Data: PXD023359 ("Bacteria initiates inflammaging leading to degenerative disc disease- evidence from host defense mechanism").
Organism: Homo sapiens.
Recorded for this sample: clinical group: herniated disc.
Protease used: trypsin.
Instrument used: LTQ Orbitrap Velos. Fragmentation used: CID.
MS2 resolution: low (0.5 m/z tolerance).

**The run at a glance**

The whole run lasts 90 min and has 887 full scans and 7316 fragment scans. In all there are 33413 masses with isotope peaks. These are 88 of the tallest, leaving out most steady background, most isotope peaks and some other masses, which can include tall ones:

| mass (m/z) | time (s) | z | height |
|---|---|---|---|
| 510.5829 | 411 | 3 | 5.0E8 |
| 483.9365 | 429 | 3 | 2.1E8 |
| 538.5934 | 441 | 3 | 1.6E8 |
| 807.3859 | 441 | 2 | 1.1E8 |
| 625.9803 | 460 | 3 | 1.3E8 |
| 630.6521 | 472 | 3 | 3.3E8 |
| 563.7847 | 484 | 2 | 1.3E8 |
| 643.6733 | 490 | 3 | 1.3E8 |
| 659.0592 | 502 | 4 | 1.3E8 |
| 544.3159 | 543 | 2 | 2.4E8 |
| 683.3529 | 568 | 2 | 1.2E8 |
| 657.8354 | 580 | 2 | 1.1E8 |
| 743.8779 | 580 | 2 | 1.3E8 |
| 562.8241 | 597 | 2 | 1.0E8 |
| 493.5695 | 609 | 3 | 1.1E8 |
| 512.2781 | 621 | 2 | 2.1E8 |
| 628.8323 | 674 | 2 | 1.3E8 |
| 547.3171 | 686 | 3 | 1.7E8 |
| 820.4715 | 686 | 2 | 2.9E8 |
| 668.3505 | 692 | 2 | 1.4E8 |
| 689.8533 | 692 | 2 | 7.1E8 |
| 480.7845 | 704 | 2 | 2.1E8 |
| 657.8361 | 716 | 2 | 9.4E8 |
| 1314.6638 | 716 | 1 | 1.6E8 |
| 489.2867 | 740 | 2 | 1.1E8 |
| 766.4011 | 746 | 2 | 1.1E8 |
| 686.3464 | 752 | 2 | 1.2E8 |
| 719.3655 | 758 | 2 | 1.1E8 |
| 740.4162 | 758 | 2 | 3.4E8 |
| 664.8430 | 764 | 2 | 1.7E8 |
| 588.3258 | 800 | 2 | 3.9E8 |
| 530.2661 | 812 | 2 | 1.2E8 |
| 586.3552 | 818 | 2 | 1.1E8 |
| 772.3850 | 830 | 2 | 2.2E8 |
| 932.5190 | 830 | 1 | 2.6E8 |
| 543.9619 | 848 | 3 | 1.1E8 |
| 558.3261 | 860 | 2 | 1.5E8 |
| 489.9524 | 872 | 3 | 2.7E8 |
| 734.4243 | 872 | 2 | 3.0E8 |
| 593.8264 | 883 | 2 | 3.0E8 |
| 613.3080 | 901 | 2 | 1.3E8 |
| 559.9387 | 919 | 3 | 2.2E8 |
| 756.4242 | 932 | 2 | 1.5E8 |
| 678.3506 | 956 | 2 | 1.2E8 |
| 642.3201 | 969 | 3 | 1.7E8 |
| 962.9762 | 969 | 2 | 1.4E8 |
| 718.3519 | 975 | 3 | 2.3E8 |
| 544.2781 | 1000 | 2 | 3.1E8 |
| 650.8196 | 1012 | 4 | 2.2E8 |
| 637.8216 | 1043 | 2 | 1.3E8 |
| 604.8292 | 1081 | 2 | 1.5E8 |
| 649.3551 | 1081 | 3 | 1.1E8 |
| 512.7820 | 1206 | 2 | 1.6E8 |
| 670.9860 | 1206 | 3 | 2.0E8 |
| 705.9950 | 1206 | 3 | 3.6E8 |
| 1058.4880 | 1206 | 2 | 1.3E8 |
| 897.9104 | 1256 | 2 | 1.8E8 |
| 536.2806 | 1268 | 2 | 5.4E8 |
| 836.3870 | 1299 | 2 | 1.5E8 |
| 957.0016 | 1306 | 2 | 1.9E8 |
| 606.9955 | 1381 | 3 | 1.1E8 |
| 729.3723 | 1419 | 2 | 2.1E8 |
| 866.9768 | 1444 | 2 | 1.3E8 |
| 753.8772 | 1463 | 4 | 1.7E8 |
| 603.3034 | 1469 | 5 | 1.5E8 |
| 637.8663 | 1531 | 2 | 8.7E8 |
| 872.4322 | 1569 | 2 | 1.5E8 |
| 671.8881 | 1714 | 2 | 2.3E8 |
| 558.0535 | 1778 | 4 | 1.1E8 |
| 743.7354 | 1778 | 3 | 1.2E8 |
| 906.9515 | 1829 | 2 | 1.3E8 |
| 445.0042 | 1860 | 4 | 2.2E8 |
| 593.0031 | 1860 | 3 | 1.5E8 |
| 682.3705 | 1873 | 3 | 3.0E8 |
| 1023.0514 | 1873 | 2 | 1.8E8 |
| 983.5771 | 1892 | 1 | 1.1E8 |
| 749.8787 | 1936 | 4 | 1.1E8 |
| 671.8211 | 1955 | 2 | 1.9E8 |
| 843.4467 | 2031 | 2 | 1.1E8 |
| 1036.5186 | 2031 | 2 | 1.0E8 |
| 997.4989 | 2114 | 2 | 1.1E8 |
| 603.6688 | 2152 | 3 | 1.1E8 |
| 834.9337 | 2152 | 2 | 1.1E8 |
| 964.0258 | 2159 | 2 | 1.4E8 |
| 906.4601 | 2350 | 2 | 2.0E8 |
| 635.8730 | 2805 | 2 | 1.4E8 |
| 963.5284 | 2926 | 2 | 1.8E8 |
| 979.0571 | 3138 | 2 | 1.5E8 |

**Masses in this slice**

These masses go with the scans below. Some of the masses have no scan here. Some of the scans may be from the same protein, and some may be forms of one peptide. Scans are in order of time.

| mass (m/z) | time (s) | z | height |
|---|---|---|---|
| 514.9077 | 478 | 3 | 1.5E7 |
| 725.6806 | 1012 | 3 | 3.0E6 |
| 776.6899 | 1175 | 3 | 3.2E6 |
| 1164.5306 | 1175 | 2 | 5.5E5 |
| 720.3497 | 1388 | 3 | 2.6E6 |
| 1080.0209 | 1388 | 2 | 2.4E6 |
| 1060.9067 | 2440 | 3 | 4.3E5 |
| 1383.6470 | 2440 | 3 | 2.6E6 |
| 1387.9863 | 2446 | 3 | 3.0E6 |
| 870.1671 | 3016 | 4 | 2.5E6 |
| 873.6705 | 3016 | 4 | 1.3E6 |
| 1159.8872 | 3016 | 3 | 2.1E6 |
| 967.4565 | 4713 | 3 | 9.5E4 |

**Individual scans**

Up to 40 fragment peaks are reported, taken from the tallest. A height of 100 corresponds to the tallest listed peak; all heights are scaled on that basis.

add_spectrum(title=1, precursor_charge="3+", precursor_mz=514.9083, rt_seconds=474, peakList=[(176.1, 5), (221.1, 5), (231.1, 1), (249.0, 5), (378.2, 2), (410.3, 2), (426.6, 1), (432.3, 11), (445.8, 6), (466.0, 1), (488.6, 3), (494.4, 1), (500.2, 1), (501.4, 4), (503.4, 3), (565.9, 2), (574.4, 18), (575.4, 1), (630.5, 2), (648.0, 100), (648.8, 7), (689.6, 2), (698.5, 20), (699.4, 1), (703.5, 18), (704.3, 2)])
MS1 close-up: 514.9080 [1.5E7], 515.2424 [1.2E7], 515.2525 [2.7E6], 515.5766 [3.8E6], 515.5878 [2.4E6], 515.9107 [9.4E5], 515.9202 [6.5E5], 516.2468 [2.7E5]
Best hit: FTFQEAANE(me)C(cam)RR 0.25; else FTFQEAANEC(cam)R(me)R 0.10
From: Aggrecan core protein (ACAN, P16112), if the peptide is right
Peaks accounted for, assuming the first: {"a2": 221.1, "b2": 249.0, "y10(3+)": 432.3, "y7(2+)": 445.8, "y8-H2O(2+)": 501.4, "y9(2+)": 574.4, "y10(2+)": 648.0, "y11-H2O(2+)": 689.6, "y11(2+)": 698.5}

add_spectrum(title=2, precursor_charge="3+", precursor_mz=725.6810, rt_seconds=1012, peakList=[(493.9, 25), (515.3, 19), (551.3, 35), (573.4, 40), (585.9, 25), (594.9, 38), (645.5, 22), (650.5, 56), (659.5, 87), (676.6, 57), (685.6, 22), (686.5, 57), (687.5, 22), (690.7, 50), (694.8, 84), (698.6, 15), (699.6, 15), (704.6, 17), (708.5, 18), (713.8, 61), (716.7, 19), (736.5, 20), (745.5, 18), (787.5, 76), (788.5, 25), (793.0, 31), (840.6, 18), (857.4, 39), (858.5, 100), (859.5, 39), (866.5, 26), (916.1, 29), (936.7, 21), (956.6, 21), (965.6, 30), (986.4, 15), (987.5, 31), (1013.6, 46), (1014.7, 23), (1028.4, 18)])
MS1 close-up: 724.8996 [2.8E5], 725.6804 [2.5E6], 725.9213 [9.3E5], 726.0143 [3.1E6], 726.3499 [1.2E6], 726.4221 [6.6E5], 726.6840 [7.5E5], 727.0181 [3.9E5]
Best hit: C(cam)E(me)VM(ox)HGIEDSEATLEVVVK 0.65; else C(cam)EVM(ox)HGIE(me)DSEATLEVVVK 0.10; else C(cam)E(me)VMH(ox)GIEDSEATLEVVVK 0.05
From: Aggrecan core protein (ACAN, P16112)
Peaks accounted for, assuming the first: {"b8(2+)": 493.9, "b9(2+)": 551.3, "y5": 573.4, "b10(2+)": 594.9, "b11(2+)": 659.5, "y6": 686.5, "y6+i": 687.5, "b12(2+)": 694.8, "y13(2+)": 716.7, "y7": 787.5, "y7+i": 788.5, "b14-H2O(2+)": 793.0, "b7": 857.4, "y8": 858.5, "y8+i": 859.5, "b15(2+)": 866.5, "b16(2+)": 916.1, "y17(2+)": 936.7, "b17-H2O(2+)": 956.6, "b17(2+)": 965.6, "b8": 986.4, "y9": 987.5}

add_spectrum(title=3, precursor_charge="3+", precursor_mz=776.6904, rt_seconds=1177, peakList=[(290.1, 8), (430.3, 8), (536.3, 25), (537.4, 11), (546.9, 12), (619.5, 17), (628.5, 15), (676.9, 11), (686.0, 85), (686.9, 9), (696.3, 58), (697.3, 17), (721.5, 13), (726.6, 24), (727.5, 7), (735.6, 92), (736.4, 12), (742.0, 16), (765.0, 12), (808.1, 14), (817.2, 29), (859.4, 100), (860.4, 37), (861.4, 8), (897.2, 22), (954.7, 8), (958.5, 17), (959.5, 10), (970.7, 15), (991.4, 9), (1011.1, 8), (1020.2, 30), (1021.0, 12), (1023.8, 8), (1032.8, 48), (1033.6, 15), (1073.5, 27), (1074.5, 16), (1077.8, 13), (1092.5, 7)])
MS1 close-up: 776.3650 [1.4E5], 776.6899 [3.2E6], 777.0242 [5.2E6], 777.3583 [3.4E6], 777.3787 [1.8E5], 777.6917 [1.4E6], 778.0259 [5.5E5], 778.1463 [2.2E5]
Best hit: TYGVRPSTETYDVYC(cam)FVDR 0.99
From: Aggrecan core protein (ACAN, P16112)
Peaks accounted for: {"y2": 290.1, "y6(2+)": 430.3, "y4": 536.3, "y4+i": 537.4, "b10(2+)": 546.9, "b11(2+)": 628.5, "b12-H2O(2+)": 676.9, "b12(2+)": 686.0, "y5": 696.3, "y5+i": 697.3, "b13-H2O(2+)": 726.6, "b13(2+)": 735.6, "b14-H2O(2+)": 808.1, "b14(2+)": 817.2, "y6": 859.4, "y6+i": 860.4, "b15(2+)": 897.2, "y15(2+)": 954.7, "y7": 958.5, "y7+i": 959.5, "b16(2+)": 970.7, "b9": 991.4, "b17-H2O(2+)": 1011.1, "b17(2+)": 1020.2, "y17(2+)": 1032.8, "y8": 1073.5, "y8+i": 1074.5, "b18(2+)": 1077.8, "b10": 1092.5}

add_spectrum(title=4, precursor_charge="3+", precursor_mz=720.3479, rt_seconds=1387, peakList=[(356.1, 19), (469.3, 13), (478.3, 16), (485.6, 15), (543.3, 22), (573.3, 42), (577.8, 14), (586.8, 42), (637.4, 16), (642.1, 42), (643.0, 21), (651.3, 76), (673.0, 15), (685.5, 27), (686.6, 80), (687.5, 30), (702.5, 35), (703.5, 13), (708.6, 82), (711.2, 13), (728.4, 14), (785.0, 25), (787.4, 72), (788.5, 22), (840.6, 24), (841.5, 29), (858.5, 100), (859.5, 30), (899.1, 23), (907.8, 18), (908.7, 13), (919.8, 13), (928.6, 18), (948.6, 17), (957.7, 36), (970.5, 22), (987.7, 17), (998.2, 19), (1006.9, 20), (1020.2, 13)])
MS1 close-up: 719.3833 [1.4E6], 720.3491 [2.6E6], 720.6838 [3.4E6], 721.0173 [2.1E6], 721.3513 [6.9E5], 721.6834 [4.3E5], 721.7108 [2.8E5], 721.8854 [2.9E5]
Best hit: C(cam)E(me)VMHGIEDSEATLEVVVK 0.80
From: Aggrecan core protein (ACAN, P16112), if the peptide is right
Peaks accounted for: {"b9(2+)": 543.3, "y5": 573.3, "b10-H2O(2+)": 577.8, "b10(2+)": 586.8, "b11(2+)": 651.3, "y6": 686.6, "y6+i": 687.5, "b6": 728.4, "b14-H2O(2+)": 785.0, "y7": 787.4, "y7+i": 788.5, "y8-H2O": 840.6, "b7": 841.5, "y8 or b15(2+)": 858.5, "b16-H2O(2+)": 899.1, "b16(2+)": 907.8, "y17(2+)": 928.6, "b17-H2O(2+)": 948.6, "b17(2+)": 957.7, "b8": 970.5, "y9": 987.7, "b18-H2O(2+)": 998.2, "b18(2+)": 1006.9}

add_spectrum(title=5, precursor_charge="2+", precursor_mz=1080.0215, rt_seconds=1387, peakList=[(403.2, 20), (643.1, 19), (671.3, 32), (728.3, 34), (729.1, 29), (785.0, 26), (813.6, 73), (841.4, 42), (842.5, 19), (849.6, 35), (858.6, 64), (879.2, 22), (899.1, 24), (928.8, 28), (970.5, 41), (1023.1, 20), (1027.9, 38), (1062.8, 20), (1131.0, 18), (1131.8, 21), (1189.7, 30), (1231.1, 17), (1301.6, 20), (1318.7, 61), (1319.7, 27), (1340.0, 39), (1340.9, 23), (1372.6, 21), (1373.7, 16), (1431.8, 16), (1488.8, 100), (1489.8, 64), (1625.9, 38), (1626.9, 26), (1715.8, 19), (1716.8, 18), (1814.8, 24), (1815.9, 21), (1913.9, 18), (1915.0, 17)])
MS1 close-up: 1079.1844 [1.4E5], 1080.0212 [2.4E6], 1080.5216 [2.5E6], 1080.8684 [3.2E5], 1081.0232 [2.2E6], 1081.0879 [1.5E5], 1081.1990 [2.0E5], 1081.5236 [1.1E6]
Best hit: C(cam)E(me)VMHGIEDSEATLEVVVK 0.90
From: Aggrecan core protein (ACAN, P16112)
Peaks accounted for: {"b3": 403.2, "b5": 671.3, "b6": 728.3, "b14-H2O(2+)": 785.0, "y15(2+)": 813.6, "b7": 841.4, "b7+i": 842.5, "y8": 858.6, "y16(2+)": 879.2, "y17(2+)": 928.8, "b8": 970.5, "y11": 1189.7, "b11": 1301.6, "y12": 1318.7, "y12+i": 1319.7, "b12": 1372.6, "b12+i": 1373.7, "y13": 1431.8, "y14": 1488.8, "y14+i": 1489.8, "y15": 1625.9, "y15+i": 1626.9, "b15": 1715.8, "b15+i": 1716.8, "b16": 1814.8, "b16+i": 1815.9, "b17": 1913.9, "b17+i": 1915.0}

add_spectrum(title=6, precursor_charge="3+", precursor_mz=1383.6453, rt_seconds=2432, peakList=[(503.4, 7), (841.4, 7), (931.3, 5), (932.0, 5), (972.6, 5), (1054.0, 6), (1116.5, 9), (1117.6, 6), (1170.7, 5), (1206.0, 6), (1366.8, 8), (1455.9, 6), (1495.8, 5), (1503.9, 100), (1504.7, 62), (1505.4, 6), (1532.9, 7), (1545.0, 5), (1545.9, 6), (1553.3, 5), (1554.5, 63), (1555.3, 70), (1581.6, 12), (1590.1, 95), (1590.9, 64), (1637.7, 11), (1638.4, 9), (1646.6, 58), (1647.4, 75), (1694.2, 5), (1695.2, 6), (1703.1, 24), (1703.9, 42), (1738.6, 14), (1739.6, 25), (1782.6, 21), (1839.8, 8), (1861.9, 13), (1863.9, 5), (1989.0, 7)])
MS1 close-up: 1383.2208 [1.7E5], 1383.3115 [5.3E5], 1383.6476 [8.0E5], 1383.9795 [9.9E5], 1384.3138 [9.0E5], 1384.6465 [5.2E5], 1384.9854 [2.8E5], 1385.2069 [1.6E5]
Best hit: AC(cam)LQNSAIIATPEQLQAAYEDGFHQ(deam)C(cam)DAGWLADQTVR 0.50; else AC(cam)LQNSAIIATPEQLQAAYEDGFHQC(cam)DAGWLADQ(deam)TVR 0.20; else AC(cam)LQNSAIIATPEQLQ(deam)AAYEDGFHQC(cam)DAGWLADQTVR 0.05
From: Aggrecan core protein (ACAN, P16112), if the peptide is right
Peaks accounted for, assuming the first: {"y4": 503.4, "y16(2+)": 931.3, "y10": 1116.5, "y10+i": 1117.6, "y20(2+)": 1170.7, "y21(2+)": 1206.0, "y26(2+)": 1503.9, "y27(2+)": 1554.5, "b29(2+)": 1581.6, "y28(2+)": 1590.1, "y29-NH3(2+) or y29-H2O(2+)": 1637.7, "y29(2+)": 1646.6, "y30(2+)": 1703.1, "y31(2+) or b16": 1738.6, "y16": 1861.9, "b18-NH3": 1863.9}

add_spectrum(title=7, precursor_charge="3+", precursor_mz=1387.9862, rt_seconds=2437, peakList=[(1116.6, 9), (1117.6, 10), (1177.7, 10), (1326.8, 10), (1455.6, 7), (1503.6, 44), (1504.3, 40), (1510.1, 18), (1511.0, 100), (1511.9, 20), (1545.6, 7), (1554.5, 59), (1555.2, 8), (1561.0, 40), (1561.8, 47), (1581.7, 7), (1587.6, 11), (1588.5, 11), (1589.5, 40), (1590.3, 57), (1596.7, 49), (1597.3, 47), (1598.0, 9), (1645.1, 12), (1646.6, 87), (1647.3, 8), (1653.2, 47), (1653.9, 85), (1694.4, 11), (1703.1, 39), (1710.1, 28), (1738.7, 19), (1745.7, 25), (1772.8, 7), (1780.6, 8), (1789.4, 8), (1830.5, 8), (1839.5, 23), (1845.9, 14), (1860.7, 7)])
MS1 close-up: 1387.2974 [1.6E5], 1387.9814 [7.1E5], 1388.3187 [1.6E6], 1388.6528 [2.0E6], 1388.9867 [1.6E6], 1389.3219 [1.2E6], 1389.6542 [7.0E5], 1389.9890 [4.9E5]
Best hit: AC(cam)LQNSAIIATPE(me)QLQAAYEDGFHQC(cam)DAGWLADQTVR 0.15; else AC(cam)LQNSAIIATPEQLQAAYE(me)DGFHQC(cam)DAGWLADQTVR 0.10
From: Aggrecan core protein (ACAN, P16112), if the peptide is right
Peaks accounted for, assuming the first: {"y10": 1116.6, "y26(2+)": 1510.1, "y27(2+)": 1561.0, "b29(2+) or y28-H2O(2+)": 1587.6, "y28(2+)": 1596.7, "y29(2+)": 1653.2, "b32(2+)": 1772.8, "b33(2+)": 1830.5, "y33(2+)": 1845.9, "y16": 1860.7}

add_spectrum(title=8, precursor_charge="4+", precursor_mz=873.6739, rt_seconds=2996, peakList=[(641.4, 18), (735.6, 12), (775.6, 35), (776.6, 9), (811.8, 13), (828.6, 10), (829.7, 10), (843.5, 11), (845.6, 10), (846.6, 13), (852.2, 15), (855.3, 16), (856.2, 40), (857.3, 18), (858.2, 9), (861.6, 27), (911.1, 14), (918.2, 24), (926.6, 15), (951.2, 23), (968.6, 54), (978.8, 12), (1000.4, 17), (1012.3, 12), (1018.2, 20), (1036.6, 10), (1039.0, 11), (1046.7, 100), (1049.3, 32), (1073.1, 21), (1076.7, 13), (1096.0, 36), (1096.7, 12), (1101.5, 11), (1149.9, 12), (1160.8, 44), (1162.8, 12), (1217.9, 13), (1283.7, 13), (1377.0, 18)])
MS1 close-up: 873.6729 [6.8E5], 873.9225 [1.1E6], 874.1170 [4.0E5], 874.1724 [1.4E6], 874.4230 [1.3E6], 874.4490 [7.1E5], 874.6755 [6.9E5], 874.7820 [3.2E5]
Best hit: TYGVRPSTETYDVYC(pam)FVDRLEGEVFFATR 0.35
From: Aggrecan core protein (ACAN, P16112), if the peptide is right
Peaks accounted for: {"y5": 641.4, "b13(2+)": 735.6, "b19(3+)": 775.6, "y14(2+)": 843.5, "b21(3+)": 856.2, "y8": 926.6, "b16-H2O(2+)": 968.6, "b25(3+)": 1000.4, "y16(2+)": 1012.3, "b17-H2O(2+)": 1018.2, "b26(3+)": 1049.3, "b27(3+)": 1073.1, "b19(2+)": 1162.8, "b21(2+)": 1283.7, "b23(2+)": 1377.0}

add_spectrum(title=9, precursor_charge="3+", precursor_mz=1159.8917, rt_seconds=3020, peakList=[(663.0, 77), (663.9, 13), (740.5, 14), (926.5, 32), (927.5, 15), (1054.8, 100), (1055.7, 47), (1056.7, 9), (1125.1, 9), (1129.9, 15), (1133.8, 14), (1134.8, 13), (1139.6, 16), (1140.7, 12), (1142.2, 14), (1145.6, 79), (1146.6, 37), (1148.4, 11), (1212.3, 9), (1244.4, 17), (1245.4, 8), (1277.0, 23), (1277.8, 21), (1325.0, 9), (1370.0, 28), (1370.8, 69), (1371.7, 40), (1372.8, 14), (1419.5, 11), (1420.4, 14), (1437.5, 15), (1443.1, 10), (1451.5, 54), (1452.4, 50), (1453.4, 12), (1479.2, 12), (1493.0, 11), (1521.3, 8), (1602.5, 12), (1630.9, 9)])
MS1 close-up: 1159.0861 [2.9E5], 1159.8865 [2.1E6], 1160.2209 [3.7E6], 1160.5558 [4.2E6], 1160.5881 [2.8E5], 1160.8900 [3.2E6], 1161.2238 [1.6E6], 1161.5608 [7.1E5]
Best hit: TYGVRPSTETYDVYC(cam)FVDRLEGEVFFATR 0.90
From: Aggrecan core protein (ACAN, P16112)
Peaks accounted for: {"y11(2+)": 663.0, "y6": 740.5, "y8": 926.5, "y8+i": 927.5, "y17(2+)": 1054.8, "b20(2+)": 1212.3, "y20(2+)": 1244.4, "b21(2+)": 1277.0, "y11": 1325.0, "b23(2+)": 1370.0, "b12": 1370.8, "b12+i": 1371.7, "b24(2+)": 1419.5, "y24(2+)": 1451.5, "b25(2+)": 1493.0}

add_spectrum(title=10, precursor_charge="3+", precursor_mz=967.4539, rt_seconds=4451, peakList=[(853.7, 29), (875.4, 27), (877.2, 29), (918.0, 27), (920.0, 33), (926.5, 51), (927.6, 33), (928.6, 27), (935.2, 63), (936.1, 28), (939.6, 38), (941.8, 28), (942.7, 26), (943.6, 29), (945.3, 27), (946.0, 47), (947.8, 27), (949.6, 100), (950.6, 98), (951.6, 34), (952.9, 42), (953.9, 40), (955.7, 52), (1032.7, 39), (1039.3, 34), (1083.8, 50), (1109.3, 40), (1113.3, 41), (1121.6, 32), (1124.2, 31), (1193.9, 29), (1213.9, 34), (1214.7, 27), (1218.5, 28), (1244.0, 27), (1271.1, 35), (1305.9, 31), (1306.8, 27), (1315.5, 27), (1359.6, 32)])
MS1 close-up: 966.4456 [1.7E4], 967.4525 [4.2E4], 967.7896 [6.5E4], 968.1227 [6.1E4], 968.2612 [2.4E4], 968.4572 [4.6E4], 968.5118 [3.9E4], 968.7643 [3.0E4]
Best hit: no reliable match

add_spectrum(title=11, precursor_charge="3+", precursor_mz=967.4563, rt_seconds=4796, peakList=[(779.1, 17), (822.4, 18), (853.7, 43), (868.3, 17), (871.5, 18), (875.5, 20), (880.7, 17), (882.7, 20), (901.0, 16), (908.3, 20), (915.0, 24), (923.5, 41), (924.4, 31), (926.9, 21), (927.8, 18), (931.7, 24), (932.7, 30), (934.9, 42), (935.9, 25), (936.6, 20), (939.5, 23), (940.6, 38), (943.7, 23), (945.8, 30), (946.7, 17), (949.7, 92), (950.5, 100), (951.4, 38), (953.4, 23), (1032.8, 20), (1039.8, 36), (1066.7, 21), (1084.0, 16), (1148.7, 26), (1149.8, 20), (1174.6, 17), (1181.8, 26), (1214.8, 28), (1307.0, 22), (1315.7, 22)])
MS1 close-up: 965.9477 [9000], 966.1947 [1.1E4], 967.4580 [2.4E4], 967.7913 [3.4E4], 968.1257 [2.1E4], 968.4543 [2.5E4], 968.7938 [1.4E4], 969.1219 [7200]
Best hit: unknown

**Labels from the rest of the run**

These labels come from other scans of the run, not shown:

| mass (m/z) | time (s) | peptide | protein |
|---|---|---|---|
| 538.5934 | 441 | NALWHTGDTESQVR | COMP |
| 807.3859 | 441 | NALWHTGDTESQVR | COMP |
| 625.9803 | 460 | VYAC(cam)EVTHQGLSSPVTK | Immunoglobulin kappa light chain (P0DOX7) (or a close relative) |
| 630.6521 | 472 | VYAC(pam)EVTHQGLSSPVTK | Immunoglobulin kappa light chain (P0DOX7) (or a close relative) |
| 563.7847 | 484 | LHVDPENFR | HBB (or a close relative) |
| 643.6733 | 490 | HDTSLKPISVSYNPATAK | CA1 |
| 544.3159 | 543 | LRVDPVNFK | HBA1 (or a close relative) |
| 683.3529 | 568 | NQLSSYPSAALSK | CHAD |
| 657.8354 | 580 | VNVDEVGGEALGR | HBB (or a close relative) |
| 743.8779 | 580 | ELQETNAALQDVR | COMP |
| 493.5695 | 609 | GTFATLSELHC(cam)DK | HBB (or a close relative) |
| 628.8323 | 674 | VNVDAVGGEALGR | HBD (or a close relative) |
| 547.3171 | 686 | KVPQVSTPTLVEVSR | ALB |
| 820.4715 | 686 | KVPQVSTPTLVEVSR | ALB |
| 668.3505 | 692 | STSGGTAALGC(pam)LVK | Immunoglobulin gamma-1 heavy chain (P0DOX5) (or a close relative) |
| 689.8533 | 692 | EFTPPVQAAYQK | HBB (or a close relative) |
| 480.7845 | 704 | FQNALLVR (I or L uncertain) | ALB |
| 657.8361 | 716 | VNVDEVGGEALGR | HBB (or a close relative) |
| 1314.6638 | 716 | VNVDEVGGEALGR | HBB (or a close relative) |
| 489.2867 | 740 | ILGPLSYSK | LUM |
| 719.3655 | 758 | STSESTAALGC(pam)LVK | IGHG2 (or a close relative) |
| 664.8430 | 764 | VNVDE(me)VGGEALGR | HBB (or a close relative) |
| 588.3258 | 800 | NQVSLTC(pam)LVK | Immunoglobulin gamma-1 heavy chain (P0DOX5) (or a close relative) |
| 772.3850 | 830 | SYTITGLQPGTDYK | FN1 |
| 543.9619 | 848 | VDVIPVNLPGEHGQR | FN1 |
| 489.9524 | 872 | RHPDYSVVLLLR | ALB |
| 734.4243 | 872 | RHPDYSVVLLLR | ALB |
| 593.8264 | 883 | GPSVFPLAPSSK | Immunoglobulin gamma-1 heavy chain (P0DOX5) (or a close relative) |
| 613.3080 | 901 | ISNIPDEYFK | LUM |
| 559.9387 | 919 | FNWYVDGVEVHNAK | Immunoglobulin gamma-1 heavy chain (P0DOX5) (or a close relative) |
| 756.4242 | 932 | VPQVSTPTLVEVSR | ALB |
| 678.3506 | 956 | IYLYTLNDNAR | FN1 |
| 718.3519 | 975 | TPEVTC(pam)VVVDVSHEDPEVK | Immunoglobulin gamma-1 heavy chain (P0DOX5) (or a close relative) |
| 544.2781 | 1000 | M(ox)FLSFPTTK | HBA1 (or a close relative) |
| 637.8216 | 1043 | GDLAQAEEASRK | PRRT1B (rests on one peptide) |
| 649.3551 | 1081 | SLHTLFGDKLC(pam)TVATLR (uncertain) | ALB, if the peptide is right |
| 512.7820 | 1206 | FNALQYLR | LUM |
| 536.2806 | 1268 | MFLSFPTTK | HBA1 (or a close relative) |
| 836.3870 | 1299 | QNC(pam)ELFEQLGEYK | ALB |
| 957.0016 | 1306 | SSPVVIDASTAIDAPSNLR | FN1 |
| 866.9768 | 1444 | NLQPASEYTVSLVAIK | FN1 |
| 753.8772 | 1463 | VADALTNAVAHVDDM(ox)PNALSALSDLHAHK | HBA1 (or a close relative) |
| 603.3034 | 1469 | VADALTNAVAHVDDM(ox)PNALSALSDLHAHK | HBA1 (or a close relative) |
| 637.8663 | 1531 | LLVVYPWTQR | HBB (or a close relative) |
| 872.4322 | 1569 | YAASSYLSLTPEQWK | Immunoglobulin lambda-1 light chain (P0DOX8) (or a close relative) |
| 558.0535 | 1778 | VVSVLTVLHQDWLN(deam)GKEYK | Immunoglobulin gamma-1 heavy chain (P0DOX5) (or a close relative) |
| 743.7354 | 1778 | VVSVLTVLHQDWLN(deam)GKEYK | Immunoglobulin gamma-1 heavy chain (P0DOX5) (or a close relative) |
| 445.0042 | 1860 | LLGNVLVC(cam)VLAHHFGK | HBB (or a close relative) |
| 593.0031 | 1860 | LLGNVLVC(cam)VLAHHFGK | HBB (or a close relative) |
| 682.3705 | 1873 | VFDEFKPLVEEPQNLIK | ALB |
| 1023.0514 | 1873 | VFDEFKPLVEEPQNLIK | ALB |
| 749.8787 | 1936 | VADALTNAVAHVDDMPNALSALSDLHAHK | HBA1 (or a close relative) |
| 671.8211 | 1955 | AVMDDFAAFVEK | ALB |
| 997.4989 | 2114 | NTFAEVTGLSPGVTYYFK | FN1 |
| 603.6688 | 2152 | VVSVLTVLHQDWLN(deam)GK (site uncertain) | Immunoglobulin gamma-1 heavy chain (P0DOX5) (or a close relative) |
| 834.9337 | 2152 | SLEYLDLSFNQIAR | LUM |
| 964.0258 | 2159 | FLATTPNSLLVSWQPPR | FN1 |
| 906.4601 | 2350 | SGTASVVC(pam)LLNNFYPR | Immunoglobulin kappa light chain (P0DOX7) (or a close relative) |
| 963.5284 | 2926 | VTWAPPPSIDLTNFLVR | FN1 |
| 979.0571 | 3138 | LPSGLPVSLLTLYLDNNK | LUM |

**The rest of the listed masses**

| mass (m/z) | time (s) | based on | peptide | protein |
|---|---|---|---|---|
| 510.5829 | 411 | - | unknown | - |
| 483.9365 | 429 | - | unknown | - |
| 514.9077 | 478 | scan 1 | FTFQEAANE(me)C(cam)RR (only a guess) | ACAN, if the peptide is right |
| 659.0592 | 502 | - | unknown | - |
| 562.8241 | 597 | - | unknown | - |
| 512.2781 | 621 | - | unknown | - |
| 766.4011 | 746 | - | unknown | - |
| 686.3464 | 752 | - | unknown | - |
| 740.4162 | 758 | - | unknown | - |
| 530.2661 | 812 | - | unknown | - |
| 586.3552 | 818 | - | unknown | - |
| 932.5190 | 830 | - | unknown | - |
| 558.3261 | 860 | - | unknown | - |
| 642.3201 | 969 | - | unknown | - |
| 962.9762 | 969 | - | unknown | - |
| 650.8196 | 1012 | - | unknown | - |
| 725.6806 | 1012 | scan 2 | C(cam)E(me)VM(ox)HGIEDSEATLEVVVK (site uncertain) | ACAN |
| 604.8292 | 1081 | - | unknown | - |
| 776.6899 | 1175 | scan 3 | TYGVRPSTETYDVYC(cam)FVDR | ACAN |
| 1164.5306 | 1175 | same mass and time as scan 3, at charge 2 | TYGVRPSTETYDVYC(cam)FVDR | ACAN |
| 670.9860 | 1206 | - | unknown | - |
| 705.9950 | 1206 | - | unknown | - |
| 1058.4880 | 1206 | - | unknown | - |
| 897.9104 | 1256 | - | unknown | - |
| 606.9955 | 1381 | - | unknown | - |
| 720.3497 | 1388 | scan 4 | C(cam)E(me)VMHGIEDSEATLEVVVK (uncertain) | ACAN, if the peptide is right |
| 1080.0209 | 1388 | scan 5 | C(cam)E(me)VMHGIEDSEATLEVVVK | ACAN |
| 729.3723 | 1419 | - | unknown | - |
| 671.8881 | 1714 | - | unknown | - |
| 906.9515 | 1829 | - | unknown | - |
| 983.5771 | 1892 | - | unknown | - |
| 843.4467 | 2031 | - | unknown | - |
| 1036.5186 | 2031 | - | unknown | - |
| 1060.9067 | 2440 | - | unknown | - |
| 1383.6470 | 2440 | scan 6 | AC(cam)LQNSAIIATPEQLQAAYEDGFHQ(deam)C(cam)DAGWLADQTVR (only a guess) | ACAN, if the peptide is right |
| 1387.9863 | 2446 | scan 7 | AC(cam)LQNSAIIATPE(me)QLQAAYEDGFHQC(cam)DAGWLADQTVR (only a guess) | ACAN, if the peptide is right |
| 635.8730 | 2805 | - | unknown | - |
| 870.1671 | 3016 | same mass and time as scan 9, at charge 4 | TYGVRPSTETYDVYC(cam)FVDRLEGEVFFATR | ACAN |
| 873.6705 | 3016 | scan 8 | TYGVRPSTETYDVYC(pam)FVDRLEGEVFFATR (only a guess) | ACAN, if the peptide is right |
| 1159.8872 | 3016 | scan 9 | TYGVRPSTETYDVYC(cam)FVDRLEGEVFFATR | ACAN |
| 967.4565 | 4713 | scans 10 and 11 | unknown | - |

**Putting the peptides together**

- Scans 2, 3, 5 and 9: 3 peptides of Aggrecan core protein (ACAN, P16112). These scans cover residues 133-151 and 557-585 of its 2530 residues. Scans 1, 4, 6, 7 and 8 may belong here too.